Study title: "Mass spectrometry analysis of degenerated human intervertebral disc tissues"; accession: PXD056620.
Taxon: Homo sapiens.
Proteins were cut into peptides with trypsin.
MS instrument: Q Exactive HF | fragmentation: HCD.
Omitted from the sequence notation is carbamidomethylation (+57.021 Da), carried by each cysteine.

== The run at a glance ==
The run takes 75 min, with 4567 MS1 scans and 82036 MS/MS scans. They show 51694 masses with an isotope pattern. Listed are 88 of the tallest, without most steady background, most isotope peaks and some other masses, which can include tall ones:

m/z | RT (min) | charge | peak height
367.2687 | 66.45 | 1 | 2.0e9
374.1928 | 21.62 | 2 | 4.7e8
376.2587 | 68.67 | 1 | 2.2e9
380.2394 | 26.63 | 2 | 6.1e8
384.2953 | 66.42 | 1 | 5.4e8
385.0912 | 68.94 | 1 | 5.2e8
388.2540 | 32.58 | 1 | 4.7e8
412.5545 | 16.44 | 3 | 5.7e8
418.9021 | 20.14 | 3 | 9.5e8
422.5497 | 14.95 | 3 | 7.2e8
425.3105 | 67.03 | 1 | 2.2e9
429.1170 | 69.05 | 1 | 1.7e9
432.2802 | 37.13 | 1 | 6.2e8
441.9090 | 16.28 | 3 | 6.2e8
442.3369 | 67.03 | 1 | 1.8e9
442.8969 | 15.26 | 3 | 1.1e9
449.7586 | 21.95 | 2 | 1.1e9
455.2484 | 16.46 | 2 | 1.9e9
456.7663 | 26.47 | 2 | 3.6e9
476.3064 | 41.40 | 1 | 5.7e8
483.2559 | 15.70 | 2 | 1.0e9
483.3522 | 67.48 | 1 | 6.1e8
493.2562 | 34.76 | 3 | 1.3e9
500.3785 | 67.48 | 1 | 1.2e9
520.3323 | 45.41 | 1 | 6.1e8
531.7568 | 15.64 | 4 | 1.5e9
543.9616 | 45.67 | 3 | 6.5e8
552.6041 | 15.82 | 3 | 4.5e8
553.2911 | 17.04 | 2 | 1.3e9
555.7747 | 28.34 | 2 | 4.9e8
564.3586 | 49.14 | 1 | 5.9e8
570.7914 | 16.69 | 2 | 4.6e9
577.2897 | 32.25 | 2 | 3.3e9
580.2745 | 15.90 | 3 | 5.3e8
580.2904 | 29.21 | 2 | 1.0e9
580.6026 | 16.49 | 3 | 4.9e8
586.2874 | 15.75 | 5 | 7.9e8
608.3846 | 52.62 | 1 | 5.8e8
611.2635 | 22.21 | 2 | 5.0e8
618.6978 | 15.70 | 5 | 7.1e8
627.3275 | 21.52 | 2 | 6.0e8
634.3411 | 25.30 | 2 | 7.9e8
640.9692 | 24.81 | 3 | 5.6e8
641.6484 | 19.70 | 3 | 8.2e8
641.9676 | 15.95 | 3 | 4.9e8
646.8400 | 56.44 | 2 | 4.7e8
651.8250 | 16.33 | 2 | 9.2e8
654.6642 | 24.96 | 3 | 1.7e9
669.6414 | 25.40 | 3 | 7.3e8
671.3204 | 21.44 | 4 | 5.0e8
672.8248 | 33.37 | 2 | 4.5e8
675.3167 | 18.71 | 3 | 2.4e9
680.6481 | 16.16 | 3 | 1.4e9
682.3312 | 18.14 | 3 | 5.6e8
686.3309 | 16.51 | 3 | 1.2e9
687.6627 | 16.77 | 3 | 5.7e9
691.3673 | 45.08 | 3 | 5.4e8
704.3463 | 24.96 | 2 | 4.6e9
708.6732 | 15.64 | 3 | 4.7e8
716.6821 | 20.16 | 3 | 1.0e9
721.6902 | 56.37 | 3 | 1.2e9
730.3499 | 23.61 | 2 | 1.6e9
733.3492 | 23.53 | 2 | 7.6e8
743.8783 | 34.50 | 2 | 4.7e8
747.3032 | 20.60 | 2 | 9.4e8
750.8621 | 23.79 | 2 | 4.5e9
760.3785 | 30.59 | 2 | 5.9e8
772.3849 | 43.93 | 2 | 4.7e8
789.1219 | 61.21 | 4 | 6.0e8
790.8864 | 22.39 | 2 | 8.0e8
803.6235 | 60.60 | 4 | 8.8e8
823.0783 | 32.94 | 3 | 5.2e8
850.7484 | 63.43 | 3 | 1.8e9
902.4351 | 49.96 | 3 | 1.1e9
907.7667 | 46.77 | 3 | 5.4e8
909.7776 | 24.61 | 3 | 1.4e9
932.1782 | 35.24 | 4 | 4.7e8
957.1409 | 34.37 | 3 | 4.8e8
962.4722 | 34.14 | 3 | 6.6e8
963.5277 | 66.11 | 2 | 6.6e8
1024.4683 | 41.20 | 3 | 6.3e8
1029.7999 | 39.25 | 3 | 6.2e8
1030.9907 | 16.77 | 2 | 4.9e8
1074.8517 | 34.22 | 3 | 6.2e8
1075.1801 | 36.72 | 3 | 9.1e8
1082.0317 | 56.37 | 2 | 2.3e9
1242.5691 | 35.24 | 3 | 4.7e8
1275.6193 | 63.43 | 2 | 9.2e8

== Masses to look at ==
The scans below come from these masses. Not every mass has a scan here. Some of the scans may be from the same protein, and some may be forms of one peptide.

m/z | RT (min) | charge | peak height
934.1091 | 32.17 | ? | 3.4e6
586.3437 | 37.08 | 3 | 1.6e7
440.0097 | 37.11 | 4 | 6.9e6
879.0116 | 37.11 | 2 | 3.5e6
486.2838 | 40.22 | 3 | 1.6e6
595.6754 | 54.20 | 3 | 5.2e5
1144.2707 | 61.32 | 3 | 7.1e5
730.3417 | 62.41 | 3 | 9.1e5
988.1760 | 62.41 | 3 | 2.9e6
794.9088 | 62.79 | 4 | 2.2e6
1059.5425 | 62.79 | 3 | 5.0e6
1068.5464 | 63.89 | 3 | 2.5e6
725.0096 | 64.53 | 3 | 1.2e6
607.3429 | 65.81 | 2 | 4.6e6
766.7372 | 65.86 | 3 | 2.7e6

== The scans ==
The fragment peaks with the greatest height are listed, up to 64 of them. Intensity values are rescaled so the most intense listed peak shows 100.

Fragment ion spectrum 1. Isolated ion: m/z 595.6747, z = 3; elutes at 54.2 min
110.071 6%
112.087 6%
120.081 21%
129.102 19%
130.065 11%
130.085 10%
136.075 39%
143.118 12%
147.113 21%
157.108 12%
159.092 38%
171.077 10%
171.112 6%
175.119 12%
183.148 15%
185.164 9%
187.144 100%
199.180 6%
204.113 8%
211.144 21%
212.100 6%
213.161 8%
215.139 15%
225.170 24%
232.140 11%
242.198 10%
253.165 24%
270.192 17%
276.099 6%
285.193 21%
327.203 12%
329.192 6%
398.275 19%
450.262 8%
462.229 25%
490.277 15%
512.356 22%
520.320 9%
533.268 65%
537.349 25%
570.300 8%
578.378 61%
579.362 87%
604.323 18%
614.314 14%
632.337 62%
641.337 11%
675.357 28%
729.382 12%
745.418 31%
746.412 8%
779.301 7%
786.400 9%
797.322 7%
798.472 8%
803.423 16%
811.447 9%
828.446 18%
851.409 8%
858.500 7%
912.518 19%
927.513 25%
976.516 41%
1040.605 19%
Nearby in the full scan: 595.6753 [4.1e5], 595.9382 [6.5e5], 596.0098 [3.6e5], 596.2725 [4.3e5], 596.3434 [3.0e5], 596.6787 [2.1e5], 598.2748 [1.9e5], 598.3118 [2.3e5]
Ranked matches: {"VSKEK(+27.99)EVVLLVATEGR": 0.40, "(+27.99)-VSKEKEVVLLVATEGR": 0.25, "VSK(+27.99)EKEVVLLVATEGR": 0.20}
Peak identities, assuming the first: y5 533.268, y6 632.337, y7 745.418, b8 927.513, y4 462.229, b9 1040.605, b7 828.446, y1-H2O 157.108, b6 729.382, y1 175.119, y2 232.140, y8 858.500, immonium R-NH3 112.087

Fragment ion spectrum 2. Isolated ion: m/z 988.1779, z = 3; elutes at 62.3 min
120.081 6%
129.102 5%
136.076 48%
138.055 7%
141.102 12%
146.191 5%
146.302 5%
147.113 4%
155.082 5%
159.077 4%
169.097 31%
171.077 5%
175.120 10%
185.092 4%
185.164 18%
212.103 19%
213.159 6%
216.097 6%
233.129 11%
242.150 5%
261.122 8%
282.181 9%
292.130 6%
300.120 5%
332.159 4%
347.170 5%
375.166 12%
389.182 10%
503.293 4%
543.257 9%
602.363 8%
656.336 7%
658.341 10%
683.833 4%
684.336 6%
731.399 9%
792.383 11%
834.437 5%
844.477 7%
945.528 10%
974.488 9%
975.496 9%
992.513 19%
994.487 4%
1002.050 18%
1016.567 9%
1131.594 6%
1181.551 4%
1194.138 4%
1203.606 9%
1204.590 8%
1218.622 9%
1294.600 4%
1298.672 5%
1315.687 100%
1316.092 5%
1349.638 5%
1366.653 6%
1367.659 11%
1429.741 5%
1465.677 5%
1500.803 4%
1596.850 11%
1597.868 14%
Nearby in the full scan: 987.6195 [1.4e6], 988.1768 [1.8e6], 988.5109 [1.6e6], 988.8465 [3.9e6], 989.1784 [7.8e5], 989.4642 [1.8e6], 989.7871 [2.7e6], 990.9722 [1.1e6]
Ranked matches: {"SAYQDKVSLPNYPAIPSDATLEVQSLR": 0.99}
Peak identities: y12 1315.687, immonium Y 136.076, internal PA 169.097, b9 992.513, internal PN 212.103, internal PA-CO 141.102, internal PNY 375.166, b7 792.383, internal YP-CO 233.129, y15 1596.850, y12²⁺ 658.341, y1 175.120, y8 945.528, b9-H2O M+1 975.496, b9-H2O 974.488, b11 1203.606, y6 731.399, y11 1218.622, internal PAI 282.181, y9 1016.567, internal PNYPA 543.257, y5 602.363, internal YP 261.122, y7 844.477, internal PNYPAI 656.336, b12 1366.653, b12²⁺ M+1 684.336, y10 1131.594, internal QS 216.097, y12-NH3 1298.672, b6²⁺ 347.170, b12-NH3 1349.638, internal PSD 300.120, y26-NH3²⁺ 1429.741, internal YPA 332.159, y4 503.293, internal PS 185.092, b2 159.077, b12²⁺ 683.833

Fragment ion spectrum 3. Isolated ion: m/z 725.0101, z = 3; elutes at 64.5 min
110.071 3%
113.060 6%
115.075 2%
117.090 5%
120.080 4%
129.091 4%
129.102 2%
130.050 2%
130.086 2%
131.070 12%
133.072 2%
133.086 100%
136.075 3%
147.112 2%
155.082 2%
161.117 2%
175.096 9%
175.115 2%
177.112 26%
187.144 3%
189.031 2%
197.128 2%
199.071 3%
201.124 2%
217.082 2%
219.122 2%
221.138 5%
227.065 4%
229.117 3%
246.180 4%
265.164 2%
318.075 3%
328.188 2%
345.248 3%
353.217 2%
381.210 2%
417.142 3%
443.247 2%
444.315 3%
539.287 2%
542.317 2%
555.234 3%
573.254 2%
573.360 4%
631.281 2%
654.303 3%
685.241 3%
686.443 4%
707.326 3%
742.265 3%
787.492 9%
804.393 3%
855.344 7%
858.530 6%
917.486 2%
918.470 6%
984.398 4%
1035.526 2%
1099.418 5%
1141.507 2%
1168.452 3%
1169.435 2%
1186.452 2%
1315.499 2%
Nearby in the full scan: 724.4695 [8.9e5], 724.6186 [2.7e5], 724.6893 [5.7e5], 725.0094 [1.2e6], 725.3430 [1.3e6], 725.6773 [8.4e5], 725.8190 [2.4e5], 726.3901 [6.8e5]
Ranked matches: {"(+27.99)-CEVMHGIEDSEATLEVVVK": 0.90}
Peak identities: y7 787.492, b7 855.344, y8 858.530, b9 1099.418, y5 573.360, y2 246.180, b8 984.398, y6 686.443, b2 318.075, b5 685.241, b6 742.265, b10-H2O 1168.452, b3 417.142, y4 444.315, immonium H 110.071, y3 345.248, b10 1186.452, y1 147.112, y1-NH3 130.086, y1-H2O 129.102, b11 1315.499, b1 189.031, internal TLEV 443.247, internal EVV 328.188

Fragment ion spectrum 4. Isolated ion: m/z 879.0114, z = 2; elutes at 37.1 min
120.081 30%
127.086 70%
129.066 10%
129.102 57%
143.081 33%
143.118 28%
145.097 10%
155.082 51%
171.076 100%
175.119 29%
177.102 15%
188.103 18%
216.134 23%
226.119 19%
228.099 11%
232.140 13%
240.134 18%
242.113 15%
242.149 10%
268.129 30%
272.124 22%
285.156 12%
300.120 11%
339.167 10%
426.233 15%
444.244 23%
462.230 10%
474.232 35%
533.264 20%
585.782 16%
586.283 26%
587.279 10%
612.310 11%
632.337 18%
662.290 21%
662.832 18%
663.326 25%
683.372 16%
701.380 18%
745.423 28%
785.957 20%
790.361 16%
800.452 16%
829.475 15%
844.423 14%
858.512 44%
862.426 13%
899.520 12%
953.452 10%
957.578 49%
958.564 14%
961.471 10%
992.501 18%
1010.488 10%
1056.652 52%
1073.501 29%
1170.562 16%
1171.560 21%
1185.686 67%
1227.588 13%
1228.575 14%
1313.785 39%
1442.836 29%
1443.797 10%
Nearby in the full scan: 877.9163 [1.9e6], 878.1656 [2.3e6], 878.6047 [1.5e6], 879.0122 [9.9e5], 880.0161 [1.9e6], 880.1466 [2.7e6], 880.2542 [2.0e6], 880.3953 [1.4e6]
Ranked matches: {"VSKEKEVVLLVATEGR": 0.99}
Peak identities: y11 1185.686, y10 1056.652, y9 957.578, y8 858.512, y12 1313.785, y13 1442.836, y1 175.119, y7 745.423, b4 444.244, y14²⁺ 785.957, y5 533.264, y6 632.337, b6 701.380, b6-H2O 683.372, b7 800.452, b4-H2O 426.233, y15²⁺ 829.475, y2 232.140, b8 899.520, y4 462.230

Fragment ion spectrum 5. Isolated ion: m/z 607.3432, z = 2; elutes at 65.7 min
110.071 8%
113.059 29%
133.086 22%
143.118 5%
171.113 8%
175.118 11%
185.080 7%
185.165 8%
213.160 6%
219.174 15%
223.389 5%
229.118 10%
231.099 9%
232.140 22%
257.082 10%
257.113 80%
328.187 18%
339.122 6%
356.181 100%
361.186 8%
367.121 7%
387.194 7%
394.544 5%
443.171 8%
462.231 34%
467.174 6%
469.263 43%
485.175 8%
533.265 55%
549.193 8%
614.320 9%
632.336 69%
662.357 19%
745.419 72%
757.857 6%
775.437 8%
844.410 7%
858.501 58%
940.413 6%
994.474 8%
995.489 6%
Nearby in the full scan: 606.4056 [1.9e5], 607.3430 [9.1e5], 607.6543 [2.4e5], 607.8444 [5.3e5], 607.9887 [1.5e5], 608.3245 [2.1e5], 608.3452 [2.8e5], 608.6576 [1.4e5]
Compared with scan 4, this peptide measures about 543.34 Da lighter. Recurring here: scan 4's y1, y2, y4, y5, y6, y7 and y8. Shifted by that mass: scan 4's b7 to 257.113 (b2 here), b8 to 356.181 (b3 here).
Ranked matches: {"(+27.99)-EVVLLVATEGR": 0.90}
Peak identities: b3 356.181, b2 257.113, y7 745.419, y6 632.336, y8 858.501, y5 533.265, b4 469.263, y4 462.231, y2 232.140, a3 328.187, y1 175.118, a2 229.118, internal TE 231.099, y6-H2O 614.320, y3 361.186, internal VA 171.113, internal VL-CO 185.165, internal VL 213.160, internal VA-CO 143.118

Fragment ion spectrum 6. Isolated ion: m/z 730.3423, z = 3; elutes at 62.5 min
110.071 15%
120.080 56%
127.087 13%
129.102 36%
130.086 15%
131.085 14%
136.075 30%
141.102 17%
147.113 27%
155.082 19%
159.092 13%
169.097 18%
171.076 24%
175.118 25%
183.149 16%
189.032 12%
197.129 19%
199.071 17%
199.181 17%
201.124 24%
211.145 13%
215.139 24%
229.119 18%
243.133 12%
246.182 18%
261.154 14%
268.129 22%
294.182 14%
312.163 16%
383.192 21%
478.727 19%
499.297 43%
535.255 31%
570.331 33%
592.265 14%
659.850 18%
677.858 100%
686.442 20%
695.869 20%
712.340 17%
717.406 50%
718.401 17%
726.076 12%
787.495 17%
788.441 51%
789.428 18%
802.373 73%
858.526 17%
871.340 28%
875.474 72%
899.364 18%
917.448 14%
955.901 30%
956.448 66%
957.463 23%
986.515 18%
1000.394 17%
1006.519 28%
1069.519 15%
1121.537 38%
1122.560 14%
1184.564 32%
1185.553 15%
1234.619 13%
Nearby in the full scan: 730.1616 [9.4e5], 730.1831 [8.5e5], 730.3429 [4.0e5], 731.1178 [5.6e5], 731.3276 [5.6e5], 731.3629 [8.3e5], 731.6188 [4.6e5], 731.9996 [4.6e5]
Ranked matches: {"(+27.99)-CEVM(+15.99)HGIEDSEATLEVVVK": 0.30}
Peak identities: y1-H2O 129.102, b7 871.340, y1 147.113, y6 686.442, y2 246.182, y12²⁺ 659.850, y8 858.526, b8 1000.394, y7 787.495, y1-NH3 130.086, immonium H 110.071, b1 189.032

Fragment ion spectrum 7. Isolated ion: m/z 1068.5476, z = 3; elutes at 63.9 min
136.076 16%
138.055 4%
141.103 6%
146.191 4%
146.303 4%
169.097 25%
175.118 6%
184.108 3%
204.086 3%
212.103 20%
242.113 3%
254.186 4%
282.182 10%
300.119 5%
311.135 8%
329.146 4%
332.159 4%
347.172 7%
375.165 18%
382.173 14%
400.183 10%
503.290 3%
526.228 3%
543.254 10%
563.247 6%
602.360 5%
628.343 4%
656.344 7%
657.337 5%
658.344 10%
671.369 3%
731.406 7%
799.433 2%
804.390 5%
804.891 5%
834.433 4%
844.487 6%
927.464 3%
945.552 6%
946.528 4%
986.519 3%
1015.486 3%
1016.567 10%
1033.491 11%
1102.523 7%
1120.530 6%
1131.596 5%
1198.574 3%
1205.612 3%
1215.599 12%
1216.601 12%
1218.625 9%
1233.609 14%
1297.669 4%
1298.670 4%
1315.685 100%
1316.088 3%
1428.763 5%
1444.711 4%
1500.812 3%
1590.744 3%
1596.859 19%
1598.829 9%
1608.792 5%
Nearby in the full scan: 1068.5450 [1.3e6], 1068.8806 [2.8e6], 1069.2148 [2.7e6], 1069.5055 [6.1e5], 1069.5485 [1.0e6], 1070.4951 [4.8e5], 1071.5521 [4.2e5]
Compared with scan 2, the neutral mass is about 241.11 Da heavier. The peaks in common include scan 2's y6, y7, y9, y10, y11, y12, y12²⁺ and y15. Moved by the same mass, divided by the ion's charge: scan 2's b2 to 400.183 (b4 here), b7 to 1033.491 (b9 here), b9 to 1233.609 (b11 here), b11 to 1444.711 (b13 here), b12²⁺ to 804.390 (b14²⁺ here).
Ranked matches: {"(+27.99)-VNSAYQDKVSLPNYPAIPSDATLEVQSLR": 0.90}
Peak identities: y12 1315.685, internal PA 169.097, internal PN 212.103, y15 1596.859, internal PNY 375.165, immonium Y 136.076, b11 1233.609, b4-H2O 382.173, b11-NH3 1216.601, b11-H2O 1215.599, b9 1033.491, internal PAI 282.182, b4 400.183, y9 1016.567, y12²⁺ 658.344, internal PNYPA 543.254, y11 1218.625, b3-H2O 311.135, internal PNYPAI 656.344, b10-H2O 1102.523, y6 731.406, b5 563.247, y8 945.552, y7 844.487, internal PA-CO 141.103, y1 175.118, b10 1120.530, y13 1428.763, b14²⁺ M+1 804.891, y5 602.360, y10 1131.596, b14²⁺ 804.390, internal PSD 300.119, internal YPA 332.159, y12-NH3 1298.670, b13 1444.711, y12-H2O 1297.669, b3 329.146, y4 503.290, b14-NH3 1590.744, b2 242.113, b9-H2O 1015.486, internal PN-CO 184.108, a11 1205.612

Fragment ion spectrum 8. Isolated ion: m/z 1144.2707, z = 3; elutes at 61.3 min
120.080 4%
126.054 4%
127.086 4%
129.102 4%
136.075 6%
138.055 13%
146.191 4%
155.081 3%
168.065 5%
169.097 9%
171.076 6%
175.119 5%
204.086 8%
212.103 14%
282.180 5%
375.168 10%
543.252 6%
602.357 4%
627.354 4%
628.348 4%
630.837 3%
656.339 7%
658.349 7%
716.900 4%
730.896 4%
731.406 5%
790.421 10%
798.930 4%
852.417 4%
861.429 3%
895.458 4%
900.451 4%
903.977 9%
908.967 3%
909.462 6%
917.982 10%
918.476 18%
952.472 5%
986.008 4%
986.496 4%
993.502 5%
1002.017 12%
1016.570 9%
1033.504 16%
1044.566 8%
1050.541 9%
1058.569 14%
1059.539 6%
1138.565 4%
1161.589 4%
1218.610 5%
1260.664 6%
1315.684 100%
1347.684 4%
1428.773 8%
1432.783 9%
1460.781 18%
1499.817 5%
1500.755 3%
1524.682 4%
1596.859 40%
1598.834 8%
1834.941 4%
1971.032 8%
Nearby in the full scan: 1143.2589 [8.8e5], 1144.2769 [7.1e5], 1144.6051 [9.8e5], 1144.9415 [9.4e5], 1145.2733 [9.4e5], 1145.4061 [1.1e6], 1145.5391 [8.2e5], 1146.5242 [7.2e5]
Against scan 2, this peptide measures about 468.28 Da heavier. Recurring here: scan 2's y1, y5, y6, y9, y11, y12, y12²⁺ and y15. Shifted by that mass, divided by the ion's charge: scan 2's b2 to 627.354 (b6 here), b7 to 1260.664 (b11 here), b9 to 1460.781 (b13 here), b12 to 1834.941 (b16 here), b12²⁺ to 917.982 (b16²⁺ here).
Ranked matches: {"VRVNSAYQDKVSLPNYPAIPSDATLEVQSLR": 0.99}
Peak identities: y12 1315.684, y15 1596.859, b8 918.476, b13 1460.781, b9 1033.504, b19²⁺ 1058.569, internal PN 212.103, b18²⁺ 1002.017, internal PNY 375.168, b16²⁺ 917.982, b7 790.421, internal PA 169.097, y9 1016.570, a13 1432.783, y18 1971.032, y13 1428.773, internal PNYPAI 656.339, y12²⁺ 658.349, b16-NH3²⁺ 909.462, b11 1260.664, immonium Y 136.075, internal PNYPA 543.252, y1 175.119, y11 1218.610, y6 731.406, b18-NH3²⁺ 993.502, y14 1499.817, internal PAI 282.180, b10 1161.589, b16 1834.941, b6 627.354, b12 1347.684, y5 602.357, b13²⁺ 730.896, b2-NH3²⁺ 120.080, y18²⁺ 986.008, y15²⁺ 798.930, b16-H2O²⁺ 908.967, b11²⁺ 630.837

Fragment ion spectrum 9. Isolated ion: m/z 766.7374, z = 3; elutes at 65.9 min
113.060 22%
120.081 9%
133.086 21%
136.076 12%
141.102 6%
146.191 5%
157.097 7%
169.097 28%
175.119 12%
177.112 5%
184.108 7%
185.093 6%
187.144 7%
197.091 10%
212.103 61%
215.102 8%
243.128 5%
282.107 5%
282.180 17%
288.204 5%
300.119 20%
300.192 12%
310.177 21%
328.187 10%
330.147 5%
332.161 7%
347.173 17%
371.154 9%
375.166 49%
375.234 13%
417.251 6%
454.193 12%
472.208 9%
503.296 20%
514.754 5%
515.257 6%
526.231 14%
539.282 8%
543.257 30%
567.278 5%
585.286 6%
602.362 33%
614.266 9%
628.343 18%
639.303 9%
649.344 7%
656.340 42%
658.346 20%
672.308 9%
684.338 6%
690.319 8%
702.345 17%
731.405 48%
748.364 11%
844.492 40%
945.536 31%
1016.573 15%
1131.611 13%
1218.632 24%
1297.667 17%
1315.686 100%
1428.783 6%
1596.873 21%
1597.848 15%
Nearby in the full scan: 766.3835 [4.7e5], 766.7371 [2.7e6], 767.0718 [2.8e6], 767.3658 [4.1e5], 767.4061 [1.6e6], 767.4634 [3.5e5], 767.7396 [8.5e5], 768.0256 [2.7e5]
Against scan 7, this peptide measures about 905.43 Da lighter. The peaks in common include that scan's y8, y9, y10, y11, y12, y12²⁺, y13 and y15. Shifted by that mass: scan 7's b10 to 215.102 (b2 here), b11 to 328.187 (b3 here), b13 to 539.282 (b5 here).
Ranked matches: {"(+27.99)-VSLPNYPAIPSDATLEVQSLR": 0.85}
Peak identities: y12 1315.686, internal PN 212.103, internal PNY 375.166, y6 731.405, internal PNYPAI 656.340, y7 844.492, y5 602.362, y8 945.536, internal PNYPA 543.257, internal PA 169.097, y11 1218.632, y15 1596.873, b3-H2O 310.177, y4 503.296, y12²⁺ 658.346, internal PSD 300.119, b6 702.345, y12-H2O 1297.667, internal PAI 282.180, y9 1016.573, y3 375.234, y10 1131.611, a3 300.192, immonium Y 136.076, y1 175.119, b3 328.187, b2-H2O 197.091, internal PSDA 371.154, b5 539.282, b2 215.102, internal PS-CO 157.097, y12-H2O²⁺ 649.344, internal PN-CO 184.108, internal YPA 332.161, b6-H2O 684.338, y13 1428.783, internal PS 185.093, internal PSDATL 585.286, internal PA-CO 141.102, internal PSD-H2O 282.107, y2 288.204

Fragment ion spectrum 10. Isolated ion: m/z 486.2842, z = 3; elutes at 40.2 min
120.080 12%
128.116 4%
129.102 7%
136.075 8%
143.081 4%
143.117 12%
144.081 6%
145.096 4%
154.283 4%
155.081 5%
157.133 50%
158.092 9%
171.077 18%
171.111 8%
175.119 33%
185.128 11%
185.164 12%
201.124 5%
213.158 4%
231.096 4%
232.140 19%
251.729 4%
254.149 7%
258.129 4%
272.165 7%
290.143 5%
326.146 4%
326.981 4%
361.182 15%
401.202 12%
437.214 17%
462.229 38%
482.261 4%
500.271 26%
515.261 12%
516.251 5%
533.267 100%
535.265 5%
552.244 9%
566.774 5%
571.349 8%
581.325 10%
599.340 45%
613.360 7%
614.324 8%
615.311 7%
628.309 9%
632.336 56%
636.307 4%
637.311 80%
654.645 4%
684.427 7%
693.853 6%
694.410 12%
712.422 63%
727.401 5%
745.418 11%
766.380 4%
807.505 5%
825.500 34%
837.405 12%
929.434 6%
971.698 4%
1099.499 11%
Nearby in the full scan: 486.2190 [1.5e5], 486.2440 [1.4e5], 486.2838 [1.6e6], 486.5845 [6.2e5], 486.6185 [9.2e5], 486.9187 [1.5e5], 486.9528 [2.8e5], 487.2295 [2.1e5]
Against scan 4, this peptide measures about 300.18 Da lighter. Recurring here: scan 4's y1, y2, y4, y5, y6 and y7. Moved by the same mass: scan 4's b6 to 401.202 (b3 here), b7 to 500.271 (b4 here), b8 to 599.340 (b5 here).
Ranked matches: {"EK(+14.02)EVVLLVATEGR": 0.80, "E(+14.02)KEVVLLVATEGR": 0.10}
Peak identities, assuming the first: y5 533.267, b6 712.422, y6 632.336, b5 599.340, y4 462.229, b7 825.500, y1 175.119, b4 500.271, y2 232.140, y3 361.182, internal VA-CO 143.117, y5-H2O 515.261, internal VL-CO 185.164, b3 401.202, b6-H2O 694.410, y7 745.418, b5-H2O 581.325, y1-NH3 158.092, y6-H2O 614.324, internal VA 171.111, b11²⁺ 613.360, a6 684.427, y6-NH3 615.311, b2-H2O 254.149, y7-H2O 727.401, internal VL 213.158, internal TE 231.096, y5-H2O²⁺ 258.129, b4-H2O 482.261

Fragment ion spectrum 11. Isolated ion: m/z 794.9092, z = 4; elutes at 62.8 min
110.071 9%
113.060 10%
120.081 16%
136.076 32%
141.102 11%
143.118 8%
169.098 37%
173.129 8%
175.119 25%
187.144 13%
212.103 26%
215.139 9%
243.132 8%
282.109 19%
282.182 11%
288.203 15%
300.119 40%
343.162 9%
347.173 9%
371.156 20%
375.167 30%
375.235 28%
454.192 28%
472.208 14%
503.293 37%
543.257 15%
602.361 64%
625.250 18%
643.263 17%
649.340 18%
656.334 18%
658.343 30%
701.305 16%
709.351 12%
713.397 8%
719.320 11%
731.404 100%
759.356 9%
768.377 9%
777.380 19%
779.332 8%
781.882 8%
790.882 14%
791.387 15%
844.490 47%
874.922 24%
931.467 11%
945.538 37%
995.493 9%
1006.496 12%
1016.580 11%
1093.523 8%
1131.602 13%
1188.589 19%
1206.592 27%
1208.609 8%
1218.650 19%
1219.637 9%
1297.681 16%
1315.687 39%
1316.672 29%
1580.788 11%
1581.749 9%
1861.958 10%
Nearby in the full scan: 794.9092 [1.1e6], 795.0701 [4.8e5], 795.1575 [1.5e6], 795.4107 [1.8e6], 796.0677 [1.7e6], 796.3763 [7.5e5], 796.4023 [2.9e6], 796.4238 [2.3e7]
Compared with scan 7, this peptide measures about 27.01 Da lighter. The peaks in common include scan 7's y6, y7, y8, y9, y10, y11, y12 and y12²⁺. Shifted by that mass, divided by the ion's charge: that scan's b9 to 1006.496, b10 to 1093.523, b11 to 1206.592, b14²⁺ to 790.882.
Ranked matches: {"VN(+0.98)SAYQDKVSLPNYPAIPSDATLEVQSLR": 0.85, "VNSAYQ(+0.98)DKVSLPNYPAIPSDATLEVQSLR": 0.15}
Peak identities, assuming the first: y6 731.404, y5 602.361, y7 844.490, internal PSD 300.119, y12 1315.687, y4 503.293, y8 945.538, internal PA 169.098, immonium Y 136.076, internal PNY 375.167, y12²⁺ 658.343, y3 375.235, b11 1206.592, internal PN 212.103, y1 175.119, b16²⁺ 874.922, internal PSDA 371.156, internal PSD-H2O 282.109, b11-H2O 1188.589, y11 1218.650, y12-H2O²⁺ 649.340, y12-H2O 1297.681, internal PNYPA 543.257, b14²⁺ M+1 791.387, y2 288.203, internal PSDAT 472.208, b14²⁺ 790.882, internal TL-CO 187.144, y10 1131.602, b9 1006.496, b13²⁺ 709.351, internal PAI 282.182, y9 1016.580, internal PA-CO 141.102, b17²⁺ 931.467, b17 1861.958, internal TL 215.139, internal LE 243.132, b14-H2O²⁺ 781.882, y6-H2O 713.397, b7 779.332, b10 1093.523

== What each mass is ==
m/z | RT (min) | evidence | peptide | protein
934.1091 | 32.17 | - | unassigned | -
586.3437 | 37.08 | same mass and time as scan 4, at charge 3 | VSKEKEVVLLVATEGR | ACAN
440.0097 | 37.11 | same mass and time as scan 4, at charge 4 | VSKEKEVVLLVATEGR | ACAN
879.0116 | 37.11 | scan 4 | VSKEKEVVLLVATEGR | ACAN
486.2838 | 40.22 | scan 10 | EK(+14.02)EVVLLVATEGR (site uncertain) | ACAN
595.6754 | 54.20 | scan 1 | VSKEK(+27.99)EVVLLVATEGR (site uncertain) | ACAN
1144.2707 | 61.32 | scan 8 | VRVNSAYQDKVSLPNYPAIPSDATLEVQSLR | ACAN
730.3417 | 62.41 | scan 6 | (+27.99)-CEVM(+15.99)HGIEDSEATLEVVVK (only a guess) | ACAN, if the peptide is right
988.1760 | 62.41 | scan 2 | SAYQDKVSLPNYPAIPSDATLEVQSLR | ACAN
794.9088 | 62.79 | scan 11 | VN(+0.98)SAYQDKVSLPNYPAIPSDATLEVQSLR (site uncertain) | ACAN
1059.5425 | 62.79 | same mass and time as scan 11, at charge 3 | VN(+0.98)SAYQDKVSLPNYPAIPSDATLEVQSLR (site uncertain) | ACAN
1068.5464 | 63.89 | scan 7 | (+27.99)-VNSAYQDKVSLPNYPAIPSDATLEVQSLR | ACAN
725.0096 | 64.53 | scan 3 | (+27.99)-CEVMHGIEDSEATLEVVVK | ACAN
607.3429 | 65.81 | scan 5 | (+27.99)-EVVLLVATEGR | ACAN
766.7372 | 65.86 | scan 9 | (+27.99)-VSLPNYPAIPSDATLEVQSLR | ACAN

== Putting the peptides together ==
- Scans 1, 2, 3, 4, 5, 7, 8, 9, 10 and 11: 8 peptides of Aggrecan core protein (ACAN, P16112). These scans cover residues 78-124 and 133-151 of its 2530 residues. Scan 6 may belong here too.